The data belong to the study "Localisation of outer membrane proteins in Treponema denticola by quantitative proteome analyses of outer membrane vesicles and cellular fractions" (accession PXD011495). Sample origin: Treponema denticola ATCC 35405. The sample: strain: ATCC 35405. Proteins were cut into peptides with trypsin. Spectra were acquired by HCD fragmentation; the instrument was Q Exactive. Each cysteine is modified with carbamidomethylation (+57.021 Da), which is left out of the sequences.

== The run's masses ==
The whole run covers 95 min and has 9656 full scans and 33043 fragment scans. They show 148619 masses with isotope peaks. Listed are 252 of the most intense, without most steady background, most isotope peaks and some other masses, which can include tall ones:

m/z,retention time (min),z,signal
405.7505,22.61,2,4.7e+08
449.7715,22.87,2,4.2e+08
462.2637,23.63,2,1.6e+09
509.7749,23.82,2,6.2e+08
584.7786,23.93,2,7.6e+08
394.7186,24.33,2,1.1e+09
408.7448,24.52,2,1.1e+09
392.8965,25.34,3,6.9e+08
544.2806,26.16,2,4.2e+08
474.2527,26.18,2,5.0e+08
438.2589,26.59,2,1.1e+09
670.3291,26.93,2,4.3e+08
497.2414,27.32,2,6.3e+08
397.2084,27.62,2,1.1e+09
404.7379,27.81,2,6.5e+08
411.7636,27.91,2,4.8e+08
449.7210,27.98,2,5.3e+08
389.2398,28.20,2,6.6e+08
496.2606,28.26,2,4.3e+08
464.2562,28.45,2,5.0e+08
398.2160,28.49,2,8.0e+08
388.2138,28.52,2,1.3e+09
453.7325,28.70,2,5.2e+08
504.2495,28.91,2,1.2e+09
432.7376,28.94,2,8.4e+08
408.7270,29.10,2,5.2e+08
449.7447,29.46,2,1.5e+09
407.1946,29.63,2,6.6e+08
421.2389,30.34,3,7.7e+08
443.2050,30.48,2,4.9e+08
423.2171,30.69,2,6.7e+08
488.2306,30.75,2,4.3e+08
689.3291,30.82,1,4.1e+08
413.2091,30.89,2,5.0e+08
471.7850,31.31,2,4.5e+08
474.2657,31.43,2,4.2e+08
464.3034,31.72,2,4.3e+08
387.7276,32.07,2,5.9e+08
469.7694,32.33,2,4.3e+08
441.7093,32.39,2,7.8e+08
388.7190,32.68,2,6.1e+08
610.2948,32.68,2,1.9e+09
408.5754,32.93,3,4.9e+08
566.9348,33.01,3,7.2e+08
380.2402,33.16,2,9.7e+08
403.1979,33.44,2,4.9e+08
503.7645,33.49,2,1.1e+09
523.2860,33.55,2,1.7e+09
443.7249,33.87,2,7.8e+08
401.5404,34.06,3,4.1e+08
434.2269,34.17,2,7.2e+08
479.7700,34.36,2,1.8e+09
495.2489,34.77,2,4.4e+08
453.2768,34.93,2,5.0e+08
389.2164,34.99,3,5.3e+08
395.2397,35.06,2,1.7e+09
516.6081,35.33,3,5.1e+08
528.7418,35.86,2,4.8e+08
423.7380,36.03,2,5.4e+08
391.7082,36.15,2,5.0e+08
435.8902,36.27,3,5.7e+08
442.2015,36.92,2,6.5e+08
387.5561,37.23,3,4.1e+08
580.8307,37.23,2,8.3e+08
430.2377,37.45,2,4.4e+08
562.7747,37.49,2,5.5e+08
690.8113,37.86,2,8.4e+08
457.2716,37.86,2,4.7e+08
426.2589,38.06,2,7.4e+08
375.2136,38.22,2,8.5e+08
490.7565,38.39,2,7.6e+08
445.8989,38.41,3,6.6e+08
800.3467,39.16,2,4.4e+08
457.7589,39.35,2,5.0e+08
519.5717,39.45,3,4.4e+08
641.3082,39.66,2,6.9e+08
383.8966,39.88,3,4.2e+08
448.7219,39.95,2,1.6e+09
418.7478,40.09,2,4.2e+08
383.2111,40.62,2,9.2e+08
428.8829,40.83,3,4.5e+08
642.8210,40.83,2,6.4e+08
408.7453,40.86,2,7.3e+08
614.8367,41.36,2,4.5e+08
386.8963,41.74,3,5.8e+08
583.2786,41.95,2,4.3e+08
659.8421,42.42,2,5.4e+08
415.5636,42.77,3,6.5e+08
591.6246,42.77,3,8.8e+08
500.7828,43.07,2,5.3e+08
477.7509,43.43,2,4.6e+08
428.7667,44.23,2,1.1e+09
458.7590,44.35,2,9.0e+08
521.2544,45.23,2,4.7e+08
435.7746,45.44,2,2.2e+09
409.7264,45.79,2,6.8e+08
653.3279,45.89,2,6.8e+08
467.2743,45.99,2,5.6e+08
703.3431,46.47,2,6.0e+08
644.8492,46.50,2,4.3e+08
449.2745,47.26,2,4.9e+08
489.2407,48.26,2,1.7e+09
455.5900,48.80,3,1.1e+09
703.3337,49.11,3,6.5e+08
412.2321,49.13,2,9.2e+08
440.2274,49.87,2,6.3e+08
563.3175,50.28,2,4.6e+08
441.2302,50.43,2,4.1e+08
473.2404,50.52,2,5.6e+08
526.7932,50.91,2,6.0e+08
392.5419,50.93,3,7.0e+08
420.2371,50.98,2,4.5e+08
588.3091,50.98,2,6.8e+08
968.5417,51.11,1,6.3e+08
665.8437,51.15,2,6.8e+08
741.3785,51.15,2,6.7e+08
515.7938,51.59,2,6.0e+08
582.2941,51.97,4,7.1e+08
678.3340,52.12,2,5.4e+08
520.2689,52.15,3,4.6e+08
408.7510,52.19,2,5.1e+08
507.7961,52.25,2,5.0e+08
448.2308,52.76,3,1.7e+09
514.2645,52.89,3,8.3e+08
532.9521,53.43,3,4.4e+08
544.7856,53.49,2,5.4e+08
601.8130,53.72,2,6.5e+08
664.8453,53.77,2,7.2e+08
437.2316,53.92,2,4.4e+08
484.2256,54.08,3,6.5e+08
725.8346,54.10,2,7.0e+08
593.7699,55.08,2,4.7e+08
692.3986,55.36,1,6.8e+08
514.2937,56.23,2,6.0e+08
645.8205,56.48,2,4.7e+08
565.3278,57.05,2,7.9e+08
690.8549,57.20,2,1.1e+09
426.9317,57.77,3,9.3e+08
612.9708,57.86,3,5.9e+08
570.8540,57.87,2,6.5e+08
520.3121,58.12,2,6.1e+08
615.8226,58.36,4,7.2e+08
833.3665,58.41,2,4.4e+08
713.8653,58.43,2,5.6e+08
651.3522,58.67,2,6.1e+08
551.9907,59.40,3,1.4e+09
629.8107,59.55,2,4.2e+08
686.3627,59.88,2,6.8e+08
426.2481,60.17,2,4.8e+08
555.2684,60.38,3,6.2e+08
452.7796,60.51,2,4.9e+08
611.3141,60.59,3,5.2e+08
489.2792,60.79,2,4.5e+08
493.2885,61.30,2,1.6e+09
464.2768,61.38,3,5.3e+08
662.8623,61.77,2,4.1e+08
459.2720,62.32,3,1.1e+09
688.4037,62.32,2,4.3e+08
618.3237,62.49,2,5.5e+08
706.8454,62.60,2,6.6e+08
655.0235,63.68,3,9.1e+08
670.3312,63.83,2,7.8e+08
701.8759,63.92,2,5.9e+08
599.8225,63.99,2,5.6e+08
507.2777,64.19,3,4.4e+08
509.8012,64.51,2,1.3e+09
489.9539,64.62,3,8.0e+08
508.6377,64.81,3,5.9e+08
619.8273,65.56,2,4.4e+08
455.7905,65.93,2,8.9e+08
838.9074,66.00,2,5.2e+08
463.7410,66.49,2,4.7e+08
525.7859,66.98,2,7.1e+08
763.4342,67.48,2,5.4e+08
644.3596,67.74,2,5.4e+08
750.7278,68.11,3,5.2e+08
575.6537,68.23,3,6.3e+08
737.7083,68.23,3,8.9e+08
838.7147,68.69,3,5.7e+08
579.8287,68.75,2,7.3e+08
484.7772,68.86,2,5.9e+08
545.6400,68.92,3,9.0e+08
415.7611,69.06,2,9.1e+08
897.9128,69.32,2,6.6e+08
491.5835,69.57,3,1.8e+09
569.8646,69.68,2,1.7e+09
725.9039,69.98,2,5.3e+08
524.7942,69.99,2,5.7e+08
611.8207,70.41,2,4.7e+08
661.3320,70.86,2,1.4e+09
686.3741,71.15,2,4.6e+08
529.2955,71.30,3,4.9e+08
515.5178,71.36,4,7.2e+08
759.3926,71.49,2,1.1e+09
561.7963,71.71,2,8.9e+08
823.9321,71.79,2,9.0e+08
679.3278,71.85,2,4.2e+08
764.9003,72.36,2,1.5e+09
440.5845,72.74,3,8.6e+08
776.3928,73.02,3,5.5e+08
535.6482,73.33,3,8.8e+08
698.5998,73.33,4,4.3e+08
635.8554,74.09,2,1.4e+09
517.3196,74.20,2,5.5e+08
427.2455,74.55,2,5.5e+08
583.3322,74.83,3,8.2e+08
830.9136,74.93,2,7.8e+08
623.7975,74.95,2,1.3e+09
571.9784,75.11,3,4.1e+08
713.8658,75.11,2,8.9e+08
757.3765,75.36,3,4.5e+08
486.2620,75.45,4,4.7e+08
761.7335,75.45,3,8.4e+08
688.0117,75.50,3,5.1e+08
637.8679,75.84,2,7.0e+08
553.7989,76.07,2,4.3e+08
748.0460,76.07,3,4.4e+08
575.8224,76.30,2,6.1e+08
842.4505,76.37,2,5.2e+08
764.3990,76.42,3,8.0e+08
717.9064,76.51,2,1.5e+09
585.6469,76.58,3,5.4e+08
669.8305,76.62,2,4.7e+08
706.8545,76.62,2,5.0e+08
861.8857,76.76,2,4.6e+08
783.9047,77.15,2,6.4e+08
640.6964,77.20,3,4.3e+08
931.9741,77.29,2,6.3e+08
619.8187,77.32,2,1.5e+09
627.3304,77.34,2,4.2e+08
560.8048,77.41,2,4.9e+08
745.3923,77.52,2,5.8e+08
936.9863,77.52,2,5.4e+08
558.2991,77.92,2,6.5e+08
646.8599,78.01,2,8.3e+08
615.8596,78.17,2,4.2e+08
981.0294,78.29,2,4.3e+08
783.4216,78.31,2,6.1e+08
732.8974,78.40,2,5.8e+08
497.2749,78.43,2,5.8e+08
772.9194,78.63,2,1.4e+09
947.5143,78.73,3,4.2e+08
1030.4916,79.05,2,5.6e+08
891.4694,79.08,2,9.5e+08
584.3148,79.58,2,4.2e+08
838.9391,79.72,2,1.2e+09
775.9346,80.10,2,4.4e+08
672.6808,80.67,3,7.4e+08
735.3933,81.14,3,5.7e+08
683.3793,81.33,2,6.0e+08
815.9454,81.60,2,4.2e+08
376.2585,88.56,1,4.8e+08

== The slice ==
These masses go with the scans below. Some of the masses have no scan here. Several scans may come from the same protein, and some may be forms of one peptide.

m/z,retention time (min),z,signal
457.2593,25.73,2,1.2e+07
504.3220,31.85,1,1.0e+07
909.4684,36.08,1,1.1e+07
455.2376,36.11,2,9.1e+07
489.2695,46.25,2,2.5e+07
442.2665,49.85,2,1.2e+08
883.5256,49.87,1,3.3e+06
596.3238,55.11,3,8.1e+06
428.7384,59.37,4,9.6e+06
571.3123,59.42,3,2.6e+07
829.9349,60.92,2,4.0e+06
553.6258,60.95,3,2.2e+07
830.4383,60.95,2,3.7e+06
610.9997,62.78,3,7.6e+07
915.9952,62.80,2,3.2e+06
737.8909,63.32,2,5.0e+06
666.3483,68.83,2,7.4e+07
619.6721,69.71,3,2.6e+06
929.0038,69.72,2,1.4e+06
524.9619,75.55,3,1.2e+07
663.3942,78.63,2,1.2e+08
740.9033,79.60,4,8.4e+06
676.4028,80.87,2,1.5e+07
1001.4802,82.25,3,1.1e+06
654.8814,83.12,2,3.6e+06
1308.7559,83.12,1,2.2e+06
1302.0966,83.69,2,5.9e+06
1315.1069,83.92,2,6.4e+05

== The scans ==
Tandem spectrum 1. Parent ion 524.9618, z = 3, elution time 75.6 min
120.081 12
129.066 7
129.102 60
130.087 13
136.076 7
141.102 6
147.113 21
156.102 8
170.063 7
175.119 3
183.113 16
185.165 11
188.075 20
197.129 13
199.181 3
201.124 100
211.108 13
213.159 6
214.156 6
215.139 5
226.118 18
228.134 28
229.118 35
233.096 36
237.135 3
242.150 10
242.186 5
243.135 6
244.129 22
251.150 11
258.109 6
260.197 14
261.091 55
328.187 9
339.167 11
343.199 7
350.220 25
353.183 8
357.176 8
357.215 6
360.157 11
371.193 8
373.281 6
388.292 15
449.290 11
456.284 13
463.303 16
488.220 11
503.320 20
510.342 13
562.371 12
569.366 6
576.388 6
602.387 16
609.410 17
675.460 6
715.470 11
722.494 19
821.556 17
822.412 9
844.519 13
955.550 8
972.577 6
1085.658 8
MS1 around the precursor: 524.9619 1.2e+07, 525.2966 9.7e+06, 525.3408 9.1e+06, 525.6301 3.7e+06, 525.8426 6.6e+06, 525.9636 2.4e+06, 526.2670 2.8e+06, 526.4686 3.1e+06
Shortlist:
- MEVQLQELVDKIK (confident, 99%)
Fragment matches:
129.10 → y1-H2O
261.09 → b2
233.10 → a2
147.11 → y1
503.32 → y4
602.39 → y5
388.29 → y3
260.20 → y2
130.09 → y1-NH3
456.28 → internal LVDK
844.52 → y7
339.17 → internal EVQ-H2O
715.47 → y6
488.22 → b4
360.16 → b3
1085.66 → y9
955.55 → y8-NH3
357.18 → internal EVQ
353.18 → internal LQE-H2O
371.19 → internal LQE
343.20 → internal VDK
357.22 → internal DKI
972.58 → y8
242.19 → y2-H2O
Further peaks fit a co-eluting peptide: DIVLVHLLK, 2+, precursor 525.34. Ions: b2 229.12, b3 328.19, y3 373.28, y4 510.34, y5 609.41, y6 722.49, y7 821.56

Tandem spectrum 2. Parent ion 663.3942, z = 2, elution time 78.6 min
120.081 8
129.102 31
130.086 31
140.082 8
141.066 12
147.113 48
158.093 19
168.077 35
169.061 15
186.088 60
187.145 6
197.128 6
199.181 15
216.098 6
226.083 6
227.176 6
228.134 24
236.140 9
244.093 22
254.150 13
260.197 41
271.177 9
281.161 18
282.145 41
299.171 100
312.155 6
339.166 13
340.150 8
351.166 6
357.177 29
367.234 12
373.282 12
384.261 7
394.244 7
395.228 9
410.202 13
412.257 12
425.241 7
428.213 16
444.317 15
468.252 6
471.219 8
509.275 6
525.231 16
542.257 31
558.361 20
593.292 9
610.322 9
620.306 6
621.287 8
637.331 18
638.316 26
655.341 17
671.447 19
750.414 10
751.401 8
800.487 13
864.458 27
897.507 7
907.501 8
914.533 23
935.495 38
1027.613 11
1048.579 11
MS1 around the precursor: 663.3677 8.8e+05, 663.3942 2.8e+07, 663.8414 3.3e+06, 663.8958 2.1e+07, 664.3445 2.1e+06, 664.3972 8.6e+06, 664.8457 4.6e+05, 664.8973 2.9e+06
Shortlist:
- QGLLNELNAIIK (confident, 99%)
Fragment matches:
299.17 → b3
186.09 → b2
147.11 → y1
260.20 → y2
282.15 → b3-NH3
935.50 → b9-H2O
168.08 → b2-H2O
129.10 → y1-H2O
130.09 → y1-NH3
357.18 → internal LNE
864.46 → b8-H2O
638.32 → b6-NH3
228.13 → internal LN
914.53 → y8
244.09 → internal NE
558.36 → y5
158.09 → a2
671.45 → y6
637.33 → b6-H2O
281.16 → b3-H2O
655.34 → b6
428.21 → internal ELNA
444.32 → y4
199.18 → internal LL-CO
169.06 → b2-NH3
800.49 → y7
339.17 → internal LNE-H2O
412.26 → b4
373.28 → y3
1027.61 → y9
1048.58 → b10-H2O
750.41 → b7-H2O
271.18 → a3
395.23 → b4-NH3
471.22 → internal NELN
751.40 → b7-NH3
394.24 → b4-H2O
897.51 → y8-NH3
384.26 → a4
216.10 → internal NE-CO
226.08 → internal NE-H2O
227.18 → internal LL
509.28 → b5-NH3

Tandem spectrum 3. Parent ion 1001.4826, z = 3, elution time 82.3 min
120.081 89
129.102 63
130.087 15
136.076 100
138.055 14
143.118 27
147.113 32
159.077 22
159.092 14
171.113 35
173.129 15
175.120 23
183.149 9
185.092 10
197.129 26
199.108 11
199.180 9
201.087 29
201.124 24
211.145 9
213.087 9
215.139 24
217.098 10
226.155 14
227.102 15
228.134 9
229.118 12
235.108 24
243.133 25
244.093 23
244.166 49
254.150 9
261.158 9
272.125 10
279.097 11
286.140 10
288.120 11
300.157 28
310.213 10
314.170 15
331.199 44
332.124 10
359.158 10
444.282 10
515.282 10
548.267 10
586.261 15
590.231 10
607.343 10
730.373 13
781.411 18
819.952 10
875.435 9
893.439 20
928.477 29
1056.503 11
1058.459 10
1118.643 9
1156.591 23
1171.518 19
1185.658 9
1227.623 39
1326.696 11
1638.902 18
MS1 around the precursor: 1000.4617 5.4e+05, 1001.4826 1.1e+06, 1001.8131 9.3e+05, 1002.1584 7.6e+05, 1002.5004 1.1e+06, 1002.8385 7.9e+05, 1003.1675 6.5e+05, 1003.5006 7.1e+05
Shortlist:
- IGTKDGSAYYDFSAEAVADLFSSYLSPK (confident, 99%)
Fragment matches:
136.08 → immonium Y
120.08 → immonium F
129.10 → y1-H2O
244.17 → y2
331.20 → y3
1227.62 → y11
171.11 → b2
147.11 → y1
928.48 → y8
201.09 → internal AE
300.16 → internal EAV
143.12 → a2
201.12 → internal LS
235.11 → internal AY
1156.59 → y10
159.08 → internal GT
893.44 → b9
1171.52 → b11
781.41 → y7
130.09 → y1-NH3
173.13 → internal LS-CO
314.17 → y3-NH3
226.16 → y2-H2O
730.37 → b8
229.12 → internal DL
1326.70 → y12
1056.50 → b10
279.10 → internal YD
288.12 → internal SAE
359.16 → internal SAEA
272.13 → internal AEA
286.14 → internal VAD
607.34 → y5
185.09 → internal SP
515.28 → b5
444.28 → y4
254.15 → b3-H2O
875.44 → b9-H2O
261.16 → internal LF

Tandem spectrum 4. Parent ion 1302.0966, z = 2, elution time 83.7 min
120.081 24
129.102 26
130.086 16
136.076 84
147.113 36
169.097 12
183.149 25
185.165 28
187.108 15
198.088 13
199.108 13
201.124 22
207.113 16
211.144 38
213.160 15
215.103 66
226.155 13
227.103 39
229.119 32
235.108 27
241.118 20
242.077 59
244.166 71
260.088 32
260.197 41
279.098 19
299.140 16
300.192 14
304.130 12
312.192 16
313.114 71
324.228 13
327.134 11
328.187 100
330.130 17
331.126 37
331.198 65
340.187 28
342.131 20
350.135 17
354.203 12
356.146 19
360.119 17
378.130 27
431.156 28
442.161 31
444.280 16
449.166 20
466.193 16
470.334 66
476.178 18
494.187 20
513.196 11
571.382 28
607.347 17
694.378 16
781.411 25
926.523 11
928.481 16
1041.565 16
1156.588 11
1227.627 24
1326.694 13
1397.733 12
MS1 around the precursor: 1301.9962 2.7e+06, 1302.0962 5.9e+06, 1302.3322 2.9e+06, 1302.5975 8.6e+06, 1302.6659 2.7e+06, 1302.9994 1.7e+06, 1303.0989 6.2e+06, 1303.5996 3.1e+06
Compared with scan 3, this peptide measures about 399.25 Da lighter. Shared peaks include that scan's y3, y4, y5, y7, y8, y10, y11 and y12. Moved by the same mass: that scan's b8 to 331.13 (b4 here), b9 to 494.19 (b5 here).
Shortlist:
- DGSAYYDFSAEAVADLFSSYLSPK (confident, 99%)
Fragment matches:
136.08 → immonium Y
313.11 → b4-H2O
244.17 → y2
331.20 → y3
242.08 → b3-H2O
331.13 → b4
147.11 → y1
229.12 → internal DL
260.09 → b3
442.16 → internal YYD
235.11 → internal AY
129.10 → y1-H2O
781.41 → y7
120.08 → immonium F
1227.63 → y11
201.12 → internal LS
494.19 → b5
279.10 → internal YD
476.18 → b5-H2O
350.14 → internal DFS
607.35 → y5
694.38 → y6
444.28 → y4
207.11 → internal AY-CO
130.09 → y1-NH3
299.14 → internal YY-CO
928.48 → y8
1041.57 → y9
466.19 → a5
226.16 → y2-H2O
1326.69 → y12
1397.73 → y13
1156.59 → y10
327.13 → internal YY
513.20 → internal AYYD

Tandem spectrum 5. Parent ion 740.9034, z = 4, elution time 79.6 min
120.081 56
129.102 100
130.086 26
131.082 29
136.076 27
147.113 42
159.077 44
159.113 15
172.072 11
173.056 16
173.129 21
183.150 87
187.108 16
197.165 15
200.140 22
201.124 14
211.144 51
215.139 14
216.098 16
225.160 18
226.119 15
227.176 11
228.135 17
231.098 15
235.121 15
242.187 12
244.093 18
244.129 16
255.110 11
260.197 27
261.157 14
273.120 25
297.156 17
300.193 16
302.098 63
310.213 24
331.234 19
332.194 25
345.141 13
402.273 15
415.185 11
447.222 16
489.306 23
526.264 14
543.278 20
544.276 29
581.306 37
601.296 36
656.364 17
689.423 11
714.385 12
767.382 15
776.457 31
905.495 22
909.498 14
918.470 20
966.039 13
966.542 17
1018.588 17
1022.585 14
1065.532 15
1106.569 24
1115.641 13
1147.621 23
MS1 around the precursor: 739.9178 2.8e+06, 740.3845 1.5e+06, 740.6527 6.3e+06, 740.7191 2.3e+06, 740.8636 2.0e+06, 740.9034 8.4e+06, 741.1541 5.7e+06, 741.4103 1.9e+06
Shortlist:
- TGNTENLSVILADKDLKELESSLSAALK at M+1 (confident, 98%)
Fragment matches:
129.10 → y1-H2O
159.08 → b2
147.11 → y1
776.46 → y8
131.08 → a2
260.20 → y2
130.09 → y1-NH3
273.12 → b3
1147.62 → y11
489.31 → y5
905.50 → y9
331.23 → y3
1018.59 → y10
966.54 → y18 2+ 13C
300.19 → internal LSV
402.27 → y4
1022.59 → y19 2+
909.50 → y17 2+
1115.64 → y21 2+
345.14 → internal NTE
966.04 → y18 2+
242.19 → y2-H2O
689.42 → y7
255.11 → b3-H2O

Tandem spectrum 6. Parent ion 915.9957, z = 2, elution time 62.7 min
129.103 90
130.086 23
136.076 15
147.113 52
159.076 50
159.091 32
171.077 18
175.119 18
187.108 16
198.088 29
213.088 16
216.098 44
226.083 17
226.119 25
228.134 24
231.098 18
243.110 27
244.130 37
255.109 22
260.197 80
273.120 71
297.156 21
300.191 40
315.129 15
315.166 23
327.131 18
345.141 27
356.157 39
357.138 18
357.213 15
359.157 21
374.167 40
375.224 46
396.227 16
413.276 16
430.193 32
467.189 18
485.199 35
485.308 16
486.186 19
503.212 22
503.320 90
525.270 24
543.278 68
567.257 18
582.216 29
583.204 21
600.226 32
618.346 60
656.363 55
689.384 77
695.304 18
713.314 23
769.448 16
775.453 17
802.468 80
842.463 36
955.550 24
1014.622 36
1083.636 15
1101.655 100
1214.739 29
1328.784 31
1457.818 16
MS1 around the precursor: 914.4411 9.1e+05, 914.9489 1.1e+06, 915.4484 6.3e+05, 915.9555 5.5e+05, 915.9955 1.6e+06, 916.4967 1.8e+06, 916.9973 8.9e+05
Shortlist:
- TGNTENLSVILADKDLK (confident, 99%)
Fragment matches:
1101.66 → y10
129.10 → y1-H2O
503.32 → y4
260.20 → y2
802.47 → y7
689.38 → y6
273.12 → b3
618.35 → y5
147.11 → y1
159.08 → b2
375.22 → y3
216.10 → internal NT
300.19 → internal LSV
374.17 → b4
356.16 → b4-H2O
244.13 → internal DK
1014.62 → y9
485.20 → b5-H2O
600.23 → b6-NH3
430.19 → internal ADKD
1328.78 → y12
1214.74 → y11
198.09 → internal NT-H2O
345.14 → internal NTE
228.13 → internal NL
130.09 → y1-NH3
713.31 → b7-NH3
315.17 → internal NLS
503.21 → b5
255.11 → b3-H2O
359.16 → internal DKD
297.16 → internal NLS-H2O
486.19 → b5-NH3
357.14 → b4-NH3
231.10 → internal TE
327.13 → internal NTE-H2O
413.28 → internal LSVI
187.11 → internal SV
213.09 → internal TE-H2O
1457.82 → y13
485.31 → y4-H2O
357.21 → y3-H2O
1083.64 → y10-H2O

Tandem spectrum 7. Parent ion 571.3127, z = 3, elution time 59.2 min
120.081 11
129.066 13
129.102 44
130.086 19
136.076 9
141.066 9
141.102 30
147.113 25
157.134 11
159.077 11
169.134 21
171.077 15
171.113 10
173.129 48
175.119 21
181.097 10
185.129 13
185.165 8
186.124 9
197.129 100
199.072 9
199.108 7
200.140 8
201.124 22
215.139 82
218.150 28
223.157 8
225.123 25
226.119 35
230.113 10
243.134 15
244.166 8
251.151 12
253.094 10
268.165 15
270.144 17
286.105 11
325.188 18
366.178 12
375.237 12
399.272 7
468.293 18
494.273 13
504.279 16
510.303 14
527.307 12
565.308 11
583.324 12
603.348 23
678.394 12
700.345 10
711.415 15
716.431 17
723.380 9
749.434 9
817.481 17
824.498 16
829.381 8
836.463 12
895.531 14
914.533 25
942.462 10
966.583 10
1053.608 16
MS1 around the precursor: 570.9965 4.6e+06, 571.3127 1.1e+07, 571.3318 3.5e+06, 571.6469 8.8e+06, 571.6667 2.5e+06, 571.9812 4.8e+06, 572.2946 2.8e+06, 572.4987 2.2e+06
Shortlist:
- ELESSLSAALKDHIAK (confident, 99%)
Fragment matches:
215.14 → a2
129.10 → y1-H2O
218.15 → y2
147.11 → y1
225.12 → b2-H2O
201.12 → y2-NH3
130.09 → y1-NH3
468.29 → y4
1053.61 → y10
824.50 → y7
711.42 → y6
243.13 → b2
895.53 → y8
494.27 → internal LKDH
583.32 → y5
527.31 → y10 2+
366.18 → internal DHI
565.31 → b11 2+
230.11 → internal SAA
966.58 → y9
200.14 → y2-H2O

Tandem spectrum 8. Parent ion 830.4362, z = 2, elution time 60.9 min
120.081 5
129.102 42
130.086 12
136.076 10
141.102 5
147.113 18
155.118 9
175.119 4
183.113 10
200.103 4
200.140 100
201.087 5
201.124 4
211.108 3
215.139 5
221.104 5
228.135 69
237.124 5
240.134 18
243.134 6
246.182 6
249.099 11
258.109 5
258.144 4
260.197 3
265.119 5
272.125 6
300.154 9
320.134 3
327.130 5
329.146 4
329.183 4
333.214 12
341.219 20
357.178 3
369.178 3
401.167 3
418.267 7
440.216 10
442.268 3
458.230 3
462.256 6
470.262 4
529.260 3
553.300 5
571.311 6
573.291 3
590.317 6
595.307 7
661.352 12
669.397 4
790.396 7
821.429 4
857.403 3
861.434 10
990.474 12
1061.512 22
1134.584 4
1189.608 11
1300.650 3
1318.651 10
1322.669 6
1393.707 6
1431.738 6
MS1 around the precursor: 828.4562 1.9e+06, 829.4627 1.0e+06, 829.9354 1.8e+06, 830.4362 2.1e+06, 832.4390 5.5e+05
Shortlist:
- NIIEKAEAEAQESVK at M+1 (confident, 99%)
Fragment matches:
200.14 → a2
228.14 → b2
129.10 → y1-H2O
1061.51 → y10
341.22 → b3
240.13 → internal EK-H2O
147.11 → y1
130.09 → y1-NH3
990.47 → y9
661.35 → y6
333.21 → y3
1189.61 → y11
861.43 → y8
1318.65 → y12
595.31 → y11 2+
790.40 → y7
590.32 → y5
272.13 → internal AEA
462.26 → y4
243.13 → internal IE
1431.74 → y13
246.18 → y2
201.09 → internal AE
258.11 → internal QE
215.14 → internal IE-CO
329.18 → internal EKA
821.43 → precursor-NH3 2+
669.40 → b6
329.15 → internal EAQ
200.10 → internal AQ
258.14 → internal EK
470.26 → b4
442.27 → a4
1300.65 → y12-H2O
211.11 → b2-NH3
401.17 → internal AEAE
573.29 → y5-NH3

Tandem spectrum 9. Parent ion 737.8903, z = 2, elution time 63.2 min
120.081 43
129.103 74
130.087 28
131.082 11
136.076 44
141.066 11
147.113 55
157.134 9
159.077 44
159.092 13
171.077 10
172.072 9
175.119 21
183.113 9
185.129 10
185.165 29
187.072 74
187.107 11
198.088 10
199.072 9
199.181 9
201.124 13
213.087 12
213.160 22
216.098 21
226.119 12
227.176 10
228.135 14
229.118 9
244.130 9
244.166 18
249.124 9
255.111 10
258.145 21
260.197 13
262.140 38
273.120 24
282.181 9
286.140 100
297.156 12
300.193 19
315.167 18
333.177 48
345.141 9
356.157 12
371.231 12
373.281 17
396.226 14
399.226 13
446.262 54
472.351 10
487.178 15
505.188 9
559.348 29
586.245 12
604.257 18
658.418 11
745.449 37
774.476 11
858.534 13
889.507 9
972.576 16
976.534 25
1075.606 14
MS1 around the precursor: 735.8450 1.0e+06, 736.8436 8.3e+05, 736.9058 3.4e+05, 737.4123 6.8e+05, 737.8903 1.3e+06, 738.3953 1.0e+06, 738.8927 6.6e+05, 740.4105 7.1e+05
Relative to scan 6, the neutral mass is about 356.21 Da lighter. The peaks in common include scan 6's b2, b3 and y1. Moved by the same mass: that scan's y5 to 262.14 (y2 here), y6 to 333.18 (y3 here), y7 to 446.26 (y4 here), y9 to 658.42 (y6 here), y10 to 745.45 (y7 here).
Shortlist:
- TGNTENLSVILADK (confident, 99%)
Fragment matches:
129.10 → y1-H2O
147.11 → y1
446.26 → y4
333.18 → y3
159.08 → b2
262.14 → y2
745.45 → y7
559.35 → y5
130.09 → y1-NH3
273.12 → b3
300.19 → internal LSV
315.17 → y3-H2O
972.58 → y9
858.53 → y8
356.16 → b4-H2O
658.42 → y6
131.08 → a2
141.07 → b2-H2O
255.11 → b3-H2O
244.13 → y2-H2O
282.18 → internal LSV-H2O
345.14 → internal NTE

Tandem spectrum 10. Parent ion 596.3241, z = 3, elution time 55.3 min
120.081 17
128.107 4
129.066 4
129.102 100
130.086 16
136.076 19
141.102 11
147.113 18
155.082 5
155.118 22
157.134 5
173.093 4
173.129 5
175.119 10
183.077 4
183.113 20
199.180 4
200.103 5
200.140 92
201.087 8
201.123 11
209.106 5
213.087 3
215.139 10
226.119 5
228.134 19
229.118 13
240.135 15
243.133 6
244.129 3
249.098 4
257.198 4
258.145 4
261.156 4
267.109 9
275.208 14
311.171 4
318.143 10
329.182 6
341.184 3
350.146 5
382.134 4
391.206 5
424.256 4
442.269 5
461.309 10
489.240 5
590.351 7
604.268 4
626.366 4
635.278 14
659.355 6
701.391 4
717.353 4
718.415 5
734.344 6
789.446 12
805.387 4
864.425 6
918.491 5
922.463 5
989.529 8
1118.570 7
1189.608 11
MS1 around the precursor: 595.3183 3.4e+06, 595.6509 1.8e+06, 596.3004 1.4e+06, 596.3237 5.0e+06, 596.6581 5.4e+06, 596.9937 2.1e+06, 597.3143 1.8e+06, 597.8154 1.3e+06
Shortlist:
- NIIEKAEAEAQESVKK (confident, 99%)
Fragment matches:
129.10 → y1-H2O
200.14 → a2
228.13 → b2
147.11 → y1
130.09 → y1-NH3
275.21 → y2
789.45 → y7
1189.61 → y11
461.31 → y4
989.53 → y9
1118.57 → y10
590.35 → y5
329.18 → internal EKA
659.36 → y12 2+
442.27 → internal IEKA
391.21 → b7-NH3 2+
918.49 → y8
718.42 → y6
311.17 → internal EKA-H2O
257.20 → y2-H2O

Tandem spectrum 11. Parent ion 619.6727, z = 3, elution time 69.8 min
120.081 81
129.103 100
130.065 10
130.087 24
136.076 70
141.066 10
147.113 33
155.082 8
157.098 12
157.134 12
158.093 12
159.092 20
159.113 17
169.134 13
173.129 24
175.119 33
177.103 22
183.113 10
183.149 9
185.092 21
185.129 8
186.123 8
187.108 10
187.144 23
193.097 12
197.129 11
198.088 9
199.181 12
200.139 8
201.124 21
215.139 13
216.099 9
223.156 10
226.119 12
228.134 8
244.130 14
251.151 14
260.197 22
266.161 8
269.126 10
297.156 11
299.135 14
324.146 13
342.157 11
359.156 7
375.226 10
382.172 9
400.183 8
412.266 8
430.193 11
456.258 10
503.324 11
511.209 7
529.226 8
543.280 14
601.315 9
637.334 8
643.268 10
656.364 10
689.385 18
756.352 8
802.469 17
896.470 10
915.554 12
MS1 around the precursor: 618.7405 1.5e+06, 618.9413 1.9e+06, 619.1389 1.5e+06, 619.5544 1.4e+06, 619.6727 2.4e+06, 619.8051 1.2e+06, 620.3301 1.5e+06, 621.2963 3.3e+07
Compared with scan 6, the neutral mass is about 26.02 Da heavier. The peaks in common include scan 6's y1, y2, y3, y4, y6 and y7. Shifted by that mass: scan 6's b2 to 185.09, b3 to 299.14, b4 to 400.18, b5 to 529.23.
Shortlist:
- (+26)-TGNTENLSVILADKDLK (probable, 85%)
Fragment matches:
129.10 → y1-H2O
147.11 → y1
130.09 → y1-NH3
260.20 → y2
185.09 → b2
689.39 → y6
802.47 → y7
299.14 → b3
915.55 → y8
157.10 → a2
430.19 → internal ADKD
503.32 → y4
643.27 → b6
375.23 → y3
601.32 → y5-NH3
382.17 → b4-H2O
400.18 → b4
756.35 → b7
529.23 → b5
359.16 → internal DKD

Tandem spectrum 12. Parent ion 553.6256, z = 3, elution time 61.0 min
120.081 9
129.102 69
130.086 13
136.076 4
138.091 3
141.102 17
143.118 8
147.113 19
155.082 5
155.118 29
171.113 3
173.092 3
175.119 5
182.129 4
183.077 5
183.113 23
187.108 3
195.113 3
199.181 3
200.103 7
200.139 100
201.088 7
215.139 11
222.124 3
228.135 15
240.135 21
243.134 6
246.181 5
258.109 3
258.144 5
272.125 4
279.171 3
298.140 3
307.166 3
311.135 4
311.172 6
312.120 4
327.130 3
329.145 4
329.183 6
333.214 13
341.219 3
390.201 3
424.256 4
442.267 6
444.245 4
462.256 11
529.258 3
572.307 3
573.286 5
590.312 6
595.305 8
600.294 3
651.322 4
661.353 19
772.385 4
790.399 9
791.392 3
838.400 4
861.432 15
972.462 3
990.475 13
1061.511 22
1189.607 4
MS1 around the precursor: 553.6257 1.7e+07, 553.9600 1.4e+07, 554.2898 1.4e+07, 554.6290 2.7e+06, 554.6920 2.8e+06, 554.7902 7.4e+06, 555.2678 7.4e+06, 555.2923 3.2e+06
Compared with scan 10, the neutral mass is about 128.10 Da lighter. Recurring here: scan 10's b2 and y1. Shifted by that mass: that scan's y4 to 333.21 (y3 here), y5 to 462.26 (y4 here), y6 to 590.31 (y5 here), y7 to 661.35 (y6 here), y8 to 790.40 (y7 here).
Shortlist:
- NIIEKAEAEAQESVK (confident, 99%)
Fragment matches:
200.14 → a2
129.10 → y1-H2O
1061.51 → y10
240.14 → internal EK-H2O
147.11 → y1
661.35 → y6
228.14 → b2
861.43 → y8
990.48 → y9
333.21 → y3
130.09 → y1-NH3
215.14 → internal IE-CO
462.26 → y4
790.40 → y7
595.31 → y11 2+
201.09 → internal AE
200.10 → internal AQ
442.27 → internal IEKA
329.18 → internal EKA
243.13 → internal IE
311.17 → internal EKA-H2O
590.31 → y5
573.29 → y5-NH3
258.14 → internal EK
183.08 → internal AE-H2O
246.18 → y2
772.39 → y7-H2O
272.13 → internal AEA
1189.61 → y11
311.14 → internal EAQ-H2O
329.15 → internal EAQ
444.25 → y4-H2O
972.46 → y9-H2O
173.09 → internal AE-CO
258.11 → internal QE
572.31 → y5-H2O
187.11 → internal SV
341.22 → b3

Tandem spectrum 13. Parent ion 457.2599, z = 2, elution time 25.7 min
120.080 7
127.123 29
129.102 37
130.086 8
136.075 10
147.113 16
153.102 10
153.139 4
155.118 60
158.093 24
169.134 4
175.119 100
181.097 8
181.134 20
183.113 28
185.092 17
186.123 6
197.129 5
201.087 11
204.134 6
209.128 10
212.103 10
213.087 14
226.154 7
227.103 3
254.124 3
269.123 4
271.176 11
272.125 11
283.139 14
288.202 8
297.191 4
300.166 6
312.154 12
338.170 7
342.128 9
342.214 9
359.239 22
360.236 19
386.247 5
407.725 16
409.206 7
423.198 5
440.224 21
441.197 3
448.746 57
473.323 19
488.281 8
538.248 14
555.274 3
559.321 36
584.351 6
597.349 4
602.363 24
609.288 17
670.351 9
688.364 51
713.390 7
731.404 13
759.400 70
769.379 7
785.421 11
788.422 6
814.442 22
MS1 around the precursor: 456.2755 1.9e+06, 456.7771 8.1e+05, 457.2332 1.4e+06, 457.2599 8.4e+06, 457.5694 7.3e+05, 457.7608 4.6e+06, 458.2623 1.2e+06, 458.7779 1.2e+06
Shortlist:
- (+26)-KAEAEALR (probable, 90%)
Fragment matches:
175.12 → y1
759.40 → y7
155.12 → b1
448.75 → precursor-NH3 2+
688.36 → y6
559.32 → y5
127.12 → a1
158.09 → y1-NH3
359.24 → y3
609.29 → b6-NH3
538.25 → b5-NH3
271.18 → y2-NH3
201.09 → internal AE
272.13 → internal AEA
209.13 → b2-NH3
342.21 → y3-NH3
670.35 → y6-H2O
288.20 → y2
488.28 → y4
226.15 → b2
409.21 → b4-NH3
338.17 → b3-NH3
555.27 → b5

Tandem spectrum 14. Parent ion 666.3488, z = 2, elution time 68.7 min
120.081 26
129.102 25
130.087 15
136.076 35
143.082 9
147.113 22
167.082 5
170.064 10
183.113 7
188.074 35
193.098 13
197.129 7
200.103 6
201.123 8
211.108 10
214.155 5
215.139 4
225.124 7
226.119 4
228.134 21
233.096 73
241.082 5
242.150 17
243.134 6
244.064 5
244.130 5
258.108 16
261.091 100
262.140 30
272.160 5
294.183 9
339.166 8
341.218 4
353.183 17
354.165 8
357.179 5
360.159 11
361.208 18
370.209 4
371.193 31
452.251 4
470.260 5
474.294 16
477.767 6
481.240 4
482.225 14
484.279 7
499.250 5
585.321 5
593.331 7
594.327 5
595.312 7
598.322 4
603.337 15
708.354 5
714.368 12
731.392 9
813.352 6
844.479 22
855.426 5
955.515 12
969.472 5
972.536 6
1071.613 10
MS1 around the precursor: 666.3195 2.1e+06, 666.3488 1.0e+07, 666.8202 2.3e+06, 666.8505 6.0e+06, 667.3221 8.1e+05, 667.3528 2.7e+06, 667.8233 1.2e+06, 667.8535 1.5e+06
Compared with scan 1, this peptide measures about 241.18 Da lighter. The peaks in common include that scan's b2, b3 and y1. Moved by the same mass: that scan's y4 to 262.14 (y2 here), y5 to 361.21 (y3 here), y6 to 474.29 (y4 here), y7 to 603.34 (y5 here), y8 to 731.39 (y6 here).
Shortlist:
- MEVQLQELVDK (confident, 99%)
Fragment matches:
261.09 → b2
233.10 → a2
371.19 → internal LQE
262.14 → y2
129.10 → y1-H2O
844.48 → y7
147.11 → y1
228.13 → internal VQ
361.21 → y3
353.18 → internal LQE-H2O
242.15 → internal QL
474.29 → y4
258.11 → internal QE
130.09 → y1-NH3
603.34 → y5
714.37 → y6-NH3
955.52 → y8-NH3
360.16 → b3
1071.61 → y9
731.39 → y6
339.17 → internal EVQ-H2O
225.12 → internal EL-H2O
484.28 → internal LQEL
477.77 → y8-H2O 2+
972.54 → y8
243.13 → internal EL
357.18 → internal EVQ
499.25 → internal QLQE
244.13 → y2-H2O
585.32 → y5-H2O
470.26 → internal EVQL
214.16 → internal QL-CO
215.14 → internal EL-CO
370.21 → internal QLQ
341.22 → internal VQL

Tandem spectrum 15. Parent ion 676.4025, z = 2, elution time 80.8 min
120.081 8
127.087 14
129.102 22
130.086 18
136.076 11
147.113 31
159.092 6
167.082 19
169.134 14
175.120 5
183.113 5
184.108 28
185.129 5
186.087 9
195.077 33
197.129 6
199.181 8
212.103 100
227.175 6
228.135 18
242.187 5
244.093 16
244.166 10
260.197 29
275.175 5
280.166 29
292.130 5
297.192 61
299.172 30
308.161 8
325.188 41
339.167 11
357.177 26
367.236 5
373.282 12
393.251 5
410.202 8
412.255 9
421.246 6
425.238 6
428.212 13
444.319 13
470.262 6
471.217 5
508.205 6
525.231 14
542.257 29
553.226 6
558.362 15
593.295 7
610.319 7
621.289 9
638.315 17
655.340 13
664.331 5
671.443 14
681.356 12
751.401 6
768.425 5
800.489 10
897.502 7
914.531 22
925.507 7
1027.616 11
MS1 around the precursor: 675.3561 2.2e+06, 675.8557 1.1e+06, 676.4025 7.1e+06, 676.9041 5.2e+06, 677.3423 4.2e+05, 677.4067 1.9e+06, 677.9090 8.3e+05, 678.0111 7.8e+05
Against scan 2, this peptide measures about 26.02 Da heavier. Shared peaks include that scan's y2, y3, y4, y5, y6, y7, y8 and y9. Shifted by that mass: scan 2's b2 to 212.10, b3 to 325.19, b6 to 681.36.
Shortlist:
- (+26)-QGLLNELNAIIK (probable, 85%)
Fragment matches:
212.10 → b2
297.19 → a3
325.19 → b3
195.08 → b2-NH3
147.11 → y1
299.17 → internal LNA
260.20 → y2
184.11 → a2
357.18 → internal LNE
129.10 → y1-H2O
914.53 → y8
228.14 → internal LN
130.09 → y1-NH3
244.09 → internal NE
558.36 → y5
127.09 → a1
671.44 → y6
444.32 → y4
428.21 → internal ELNA
681.36 → b6
373.28 → y3
339.17 → internal LNE-H2O
1027.62 → y9
800.49 → y7
186.09 → internal NA
412.26 → internal LNAI
199.18 → internal LL-CO
308.16 → b3-NH3
897.50 → y8-NH3
227.18 → internal LL
470.26 → internal LLNE
421.25 → b4-NH3
471.22 → internal NELN
664.33 → b6-NH3
242.19 → y2-H2O
185.13 → internal AI

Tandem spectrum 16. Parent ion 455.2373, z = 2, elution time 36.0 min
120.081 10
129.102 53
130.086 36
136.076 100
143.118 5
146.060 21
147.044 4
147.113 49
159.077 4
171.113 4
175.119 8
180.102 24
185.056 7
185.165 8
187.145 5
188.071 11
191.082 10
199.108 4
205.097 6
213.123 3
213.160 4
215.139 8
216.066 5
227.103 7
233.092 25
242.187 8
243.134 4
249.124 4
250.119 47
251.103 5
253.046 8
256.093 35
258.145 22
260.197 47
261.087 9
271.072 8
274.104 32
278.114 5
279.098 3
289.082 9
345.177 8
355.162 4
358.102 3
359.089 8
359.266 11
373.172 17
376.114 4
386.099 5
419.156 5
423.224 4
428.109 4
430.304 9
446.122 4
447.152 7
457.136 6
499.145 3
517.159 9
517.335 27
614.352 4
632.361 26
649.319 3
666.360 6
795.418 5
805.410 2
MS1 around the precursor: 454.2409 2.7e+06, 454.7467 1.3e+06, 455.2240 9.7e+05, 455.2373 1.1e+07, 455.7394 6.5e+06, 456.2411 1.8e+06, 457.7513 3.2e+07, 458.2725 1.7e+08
Shortlist:
- NYDSAVLK (confident, 99%)
Fragment matches:
136.08 → immonium Y
129.10 → y1-H2O
147.11 → y1
250.12 → a2
260.20 → y2
130.09 → y1-NH3
256.09 → internal DSA-H2O
274.10 → internal DSA
517.34 → y5
632.36 → y6
258.15 → internal SAV
373.17 → internal DSAV
359.27 → y3
261.09 → b2-NH3
430.30 → y4
242.19 → y2-H2O
185.17 → internal VL-CO
143.12 → internal AV-CO
251.10 → internal YD-CO
278.11 → b2
795.42 → y7
171.11 → internal AV
376.11 → b3-NH3
614.35 → y6-H2O
159.08 → internal SA
213.16 → internal VL
279.10 → internal YD

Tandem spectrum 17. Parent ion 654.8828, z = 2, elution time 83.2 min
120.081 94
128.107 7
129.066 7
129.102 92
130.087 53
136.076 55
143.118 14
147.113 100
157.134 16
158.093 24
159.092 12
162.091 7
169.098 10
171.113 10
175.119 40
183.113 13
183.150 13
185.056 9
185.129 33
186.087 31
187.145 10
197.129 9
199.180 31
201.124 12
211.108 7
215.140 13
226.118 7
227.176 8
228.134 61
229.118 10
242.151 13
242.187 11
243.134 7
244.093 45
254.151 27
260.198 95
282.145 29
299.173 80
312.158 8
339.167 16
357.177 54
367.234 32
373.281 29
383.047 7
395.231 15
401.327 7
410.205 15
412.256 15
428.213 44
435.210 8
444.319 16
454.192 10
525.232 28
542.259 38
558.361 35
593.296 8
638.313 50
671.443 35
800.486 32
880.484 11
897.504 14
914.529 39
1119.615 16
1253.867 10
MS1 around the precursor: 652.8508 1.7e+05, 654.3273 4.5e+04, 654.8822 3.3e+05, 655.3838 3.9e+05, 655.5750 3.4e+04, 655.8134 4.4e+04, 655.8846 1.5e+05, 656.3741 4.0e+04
Relative to scan 2, this peptide measures about 17.02 Da lighter. The peaks in common include that scan's y1, y2, y3, y4, y5, y6, y7 and y8. Shifted by that mass: that scan's b3 to 282.15, b4 to 395.23, b6 to 638.31.
Shortlist:
- (pyro)-QGLLNELNAIIK (confident, 99%)
Fragment matches:
147.11 → y1
260.20 → y2
129.10 → y1-H2O
299.17 → internal LNA
357.18 → internal LNE
130.09 → y1-NH3
638.31 → b6
428.21 → internal ELNA
914.53 → y8
671.44 → y6
558.36 → y5
367.23 → a4
800.49 → y7
373.28 → y3
282.15 → b3
254.15 → a3
339.17 → internal LNE-H2O
444.32 → y4
412.26 → internal LNAI
395.23 → b4
897.50 → y8-NH3
242.19 → y2-H2O

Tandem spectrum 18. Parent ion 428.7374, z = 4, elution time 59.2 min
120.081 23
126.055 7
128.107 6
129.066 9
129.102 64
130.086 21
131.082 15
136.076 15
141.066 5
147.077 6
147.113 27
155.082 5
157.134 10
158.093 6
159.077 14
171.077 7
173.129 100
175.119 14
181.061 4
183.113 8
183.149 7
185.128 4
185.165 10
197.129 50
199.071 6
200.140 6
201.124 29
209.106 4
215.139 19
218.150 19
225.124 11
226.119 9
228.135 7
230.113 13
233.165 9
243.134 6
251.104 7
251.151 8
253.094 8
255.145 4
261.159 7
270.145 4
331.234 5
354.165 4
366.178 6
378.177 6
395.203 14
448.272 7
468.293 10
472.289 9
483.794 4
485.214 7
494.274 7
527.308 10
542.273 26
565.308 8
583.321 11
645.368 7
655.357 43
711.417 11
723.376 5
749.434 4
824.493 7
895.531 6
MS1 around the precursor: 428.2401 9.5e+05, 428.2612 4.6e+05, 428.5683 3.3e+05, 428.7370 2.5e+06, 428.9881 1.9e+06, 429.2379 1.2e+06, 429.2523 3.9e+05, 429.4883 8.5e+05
The same neutral mass as scan 7, at another charge and at about the same time. The peaks in common include that scan's y1, y2, y4, y5, y6, y7, y8 and y10 2+.
Shortlist:
- ELESSLSAALKDHIAK (confident, 99%)
Fragment matches:
129.10 → y1-H2O
201.12 → y2-NH3
147.11 → y1
130.09 → y1-NH3
215.14 → a2
218.15 → y2
230.11 → internal SAA
225.12 → b2-H2O
711.42 → y6
583.32 → y5
468.29 → y4
527.31 → y10 2+
565.31 → b11 2+
448.27 → y8 2+
824.49 → y7
494.27 → internal LKDH
243.13 → b2
366.18 → internal DHI
200.14 → y2-H2O
895.53 → y8
331.23 → y3
483.79 → y9 2+
354.17 → b3-H2O

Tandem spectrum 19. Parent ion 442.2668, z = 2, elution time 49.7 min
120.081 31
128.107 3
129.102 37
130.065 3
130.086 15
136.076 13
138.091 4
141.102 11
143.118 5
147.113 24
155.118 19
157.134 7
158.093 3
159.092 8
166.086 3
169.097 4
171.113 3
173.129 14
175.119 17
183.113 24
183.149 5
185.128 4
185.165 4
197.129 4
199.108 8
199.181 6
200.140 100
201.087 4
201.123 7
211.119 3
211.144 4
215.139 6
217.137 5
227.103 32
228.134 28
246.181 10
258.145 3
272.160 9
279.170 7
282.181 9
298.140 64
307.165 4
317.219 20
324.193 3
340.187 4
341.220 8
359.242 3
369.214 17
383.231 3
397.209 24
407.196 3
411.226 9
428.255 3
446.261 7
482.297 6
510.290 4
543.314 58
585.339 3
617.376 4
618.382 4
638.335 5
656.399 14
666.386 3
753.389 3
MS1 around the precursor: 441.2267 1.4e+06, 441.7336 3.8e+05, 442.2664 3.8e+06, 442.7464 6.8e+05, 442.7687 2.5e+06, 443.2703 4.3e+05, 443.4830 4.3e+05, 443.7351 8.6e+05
Shortlist:
- NLIPEAVK (confident, 99%)
Fragment matches:
200.14 → a2
298.14 → internal PEA
543.31 → y5
129.10 → y1-H2O
228.13 → b2
147.11 → y1
397.21 → internal PEAV
317.22 → y3
130.09 → y1-NH3
656.40 → y6
246.18 → y2
272.16 → y5 2+
411.23 → internal IPEA
341.22 → b3
446.26 → y4
340.19 → internal IPE
428.26 → y4-H2O
324.19 → b3-NH3

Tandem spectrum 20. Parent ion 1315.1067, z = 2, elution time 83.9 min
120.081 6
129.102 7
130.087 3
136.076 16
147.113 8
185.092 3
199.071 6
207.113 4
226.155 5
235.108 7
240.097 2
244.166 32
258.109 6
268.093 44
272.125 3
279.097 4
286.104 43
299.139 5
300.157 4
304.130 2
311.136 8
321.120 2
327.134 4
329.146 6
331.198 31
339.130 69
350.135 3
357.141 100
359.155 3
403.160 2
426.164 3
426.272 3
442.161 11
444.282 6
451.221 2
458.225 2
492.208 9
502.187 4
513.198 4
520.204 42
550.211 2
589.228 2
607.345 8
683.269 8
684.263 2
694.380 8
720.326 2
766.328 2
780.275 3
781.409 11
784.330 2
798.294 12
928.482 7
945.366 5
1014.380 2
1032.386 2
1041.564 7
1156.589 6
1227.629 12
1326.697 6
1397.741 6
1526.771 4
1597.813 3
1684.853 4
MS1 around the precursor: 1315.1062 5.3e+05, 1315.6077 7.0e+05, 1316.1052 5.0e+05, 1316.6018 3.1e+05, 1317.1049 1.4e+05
Relative to scan 4, the neutral mass is about 26.02 Da heavier. Shared peaks include that scan's y6, y7, y8, y9, y10, y11, y12 and y13. Moved by the same mass: scan 4's b3 to 286.10, b4 to 357.14, b5 to 520.20.
Shortlist:
- (+26)-DGSAYYDFSAEAVADLFSSYLSPK (probable, 90%)
Fragment matches:
357.14 → b4
339.13 → b4-H2O
268.09 → b3-H2O
286.10 → b3
520.20 → b5
244.17 → y2
331.20 → y3
136.08 → immonium Y
798.29 → b7
1227.63 → y11
781.41 → y7
442.16 → internal YYD
492.21 → a5
147.11 → y1
683.27 → b6
607.35 → y5
694.38 → y6
129.10 → y1-H2O
235.11 → internal AY
1041.56 → y9
928.48 → y8
444.28 → y4
1156.59 → y10
120.08 → immonium F
258.11 → a3
199.07 → b2
329.15 → a4
1397.74 → y13
1326.70 → y12
945.37 → b8
226.16 → y2-H2O
299.14 → internal YY-CO
1684.85 → y16
513.20 → internal AYYD
300.16 → internal EAV
1526.77 → y14
207.11 → internal AY-CO
279.10 → internal YD
327.13 → internal YY
426.27 → y4-H2O
130.09 → y1-NH3
1597.81 → y15
185.09 → internal SP
359.16 → internal SAEA
426.16 → internal YDF
272.13 → internal AEA
350.14 → internal DFS
589.23 → internal YYDF
1032.39 → b9
1014.38 → b9-H2O
451.22 → internal SSYL

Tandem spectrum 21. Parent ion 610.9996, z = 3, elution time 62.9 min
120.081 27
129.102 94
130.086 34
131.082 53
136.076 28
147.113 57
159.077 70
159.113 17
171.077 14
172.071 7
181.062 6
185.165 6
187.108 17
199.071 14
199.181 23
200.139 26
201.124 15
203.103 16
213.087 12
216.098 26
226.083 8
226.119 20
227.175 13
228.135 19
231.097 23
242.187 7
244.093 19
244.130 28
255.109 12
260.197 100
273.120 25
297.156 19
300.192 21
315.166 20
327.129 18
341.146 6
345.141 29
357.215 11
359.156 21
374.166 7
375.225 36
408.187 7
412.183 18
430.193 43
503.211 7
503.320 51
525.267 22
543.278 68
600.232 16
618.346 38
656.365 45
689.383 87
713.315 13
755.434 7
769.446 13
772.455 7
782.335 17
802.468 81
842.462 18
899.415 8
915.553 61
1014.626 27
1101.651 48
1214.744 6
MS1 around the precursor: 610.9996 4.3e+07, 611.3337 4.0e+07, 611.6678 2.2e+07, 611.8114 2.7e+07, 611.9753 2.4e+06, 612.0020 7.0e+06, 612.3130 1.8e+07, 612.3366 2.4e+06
Same neutral mass as scan 6, in a different charge state and at about the same time. The peaks in common include that scan's y3, y4, y5, y6, y7, y9, y10 and y11.
Shortlist:
- TGNTENLSVILADKDLK (confident, 99%)
Fragment matches:
260.20 → y2
129.10 → y1-H2O
689.38 → y6
802.47 → y7
159.08 → b2
915.55 → y8
147.11 → y1
131.08 → a2
503.32 → y4
1101.65 → y10
430.19 → internal ADKD
618.35 → y5
375.23 → y3
130.09 → y1-NH3
345.14 → internal NTE
244.13 → internal DK
1014.63 → y9
200.14 → internal NL-CO
216.10 → internal NT
273.12 → b3
231.10 → internal TE
199.18 → internal IL-CO
359.16 → internal DKD
300.19 → internal LSV
315.17 → internal NLS
297.16 → internal NLS-H2O
228.14 → internal NL
244.09 → internal EN
327.13 → internal NTE-H2O
187.11 → internal SV
159.11 → internal SV-CO
203.10 → internal TE-CO
600.23 → b6-NH3
201.12 → internal LS
227.18 → internal IL
713.32 → b7-NH3
255.11 → b3-H2O
213.09 → internal TE-H2O
357.22 → y3-H2O
226.08 → internal EN-H2O
899.42 → b9-NH3
172.07 → internal GN
374.17 → b4
503.21 → b5
242.19 → y2-H2O
1214.74 → y11

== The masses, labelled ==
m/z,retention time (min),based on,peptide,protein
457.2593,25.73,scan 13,(+26)-KAEAEALR,atpE
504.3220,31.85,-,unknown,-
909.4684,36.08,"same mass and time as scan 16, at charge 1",NYDSAVLK,atpE
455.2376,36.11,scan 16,NYDSAVLK,atpE
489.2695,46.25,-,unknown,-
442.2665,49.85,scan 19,NLIPEAVK,atpE
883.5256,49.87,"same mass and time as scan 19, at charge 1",NLIPEAVK,atpE
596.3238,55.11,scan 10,NIIEKAEAEAQESVKK,atpE
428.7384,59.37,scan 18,ELESSLSAALKDHIAK,atpE
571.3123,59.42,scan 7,ELESSLSAALKDHIAK,atpE
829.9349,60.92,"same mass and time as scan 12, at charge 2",NIIEKAEAEAQESVK,atpE
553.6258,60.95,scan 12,NIIEKAEAEAQESVK,atpE
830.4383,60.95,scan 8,NIIEKAEAEAQESVK at M+1,atpE
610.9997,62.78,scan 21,TGNTENLSVILADKDLK,atpE
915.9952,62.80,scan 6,TGNTENLSVILADKDLK,atpE
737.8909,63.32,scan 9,TGNTENLSVILADK,atpE
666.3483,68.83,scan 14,MEVQLQELVDK,atpE
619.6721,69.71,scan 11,(+26)-TGNTENLSVILADKDLK,atpE
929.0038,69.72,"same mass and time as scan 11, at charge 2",(+26)-TGNTENLSVILADKDLK,atpE
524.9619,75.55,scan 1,MEVQLQELVDKIK,atpE
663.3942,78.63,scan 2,QGLLNELNAIIK,atpE
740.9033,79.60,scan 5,TGNTENLSVILADKDLKELESSLSAALK at M+1,atpE
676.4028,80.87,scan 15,(+26)-QGLLNELNAIIK,atpE
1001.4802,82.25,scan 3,IGTKDGSAYYDFSAEAVADLFSSYLSPK,atpE
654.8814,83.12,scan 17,(pyro)-QGLLNELNAIIK,atpE
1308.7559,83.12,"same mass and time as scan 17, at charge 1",(pyro)-QGLLNELNAIIK,atpE
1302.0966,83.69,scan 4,DGSAYYDFSAEAVADLFSSYLSPK,atpE
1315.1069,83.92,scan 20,(+26)-DGSAYYDFSAEAVADLFSSYLSPK,atpE

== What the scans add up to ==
- Scans 1, 2, 3, 4, 5, 6, 7, 8, 9, 10, 11, 12, 13, 14, 15, 16, 17, 18, 19, 20 and 21: 14 peptides of V-type ATP synthase subunit E (atpE, Q73MX5). These scans cover residues 1-13, 37-59, 81-92, 98-113, 118-150 and 166-193 of its 205 residues.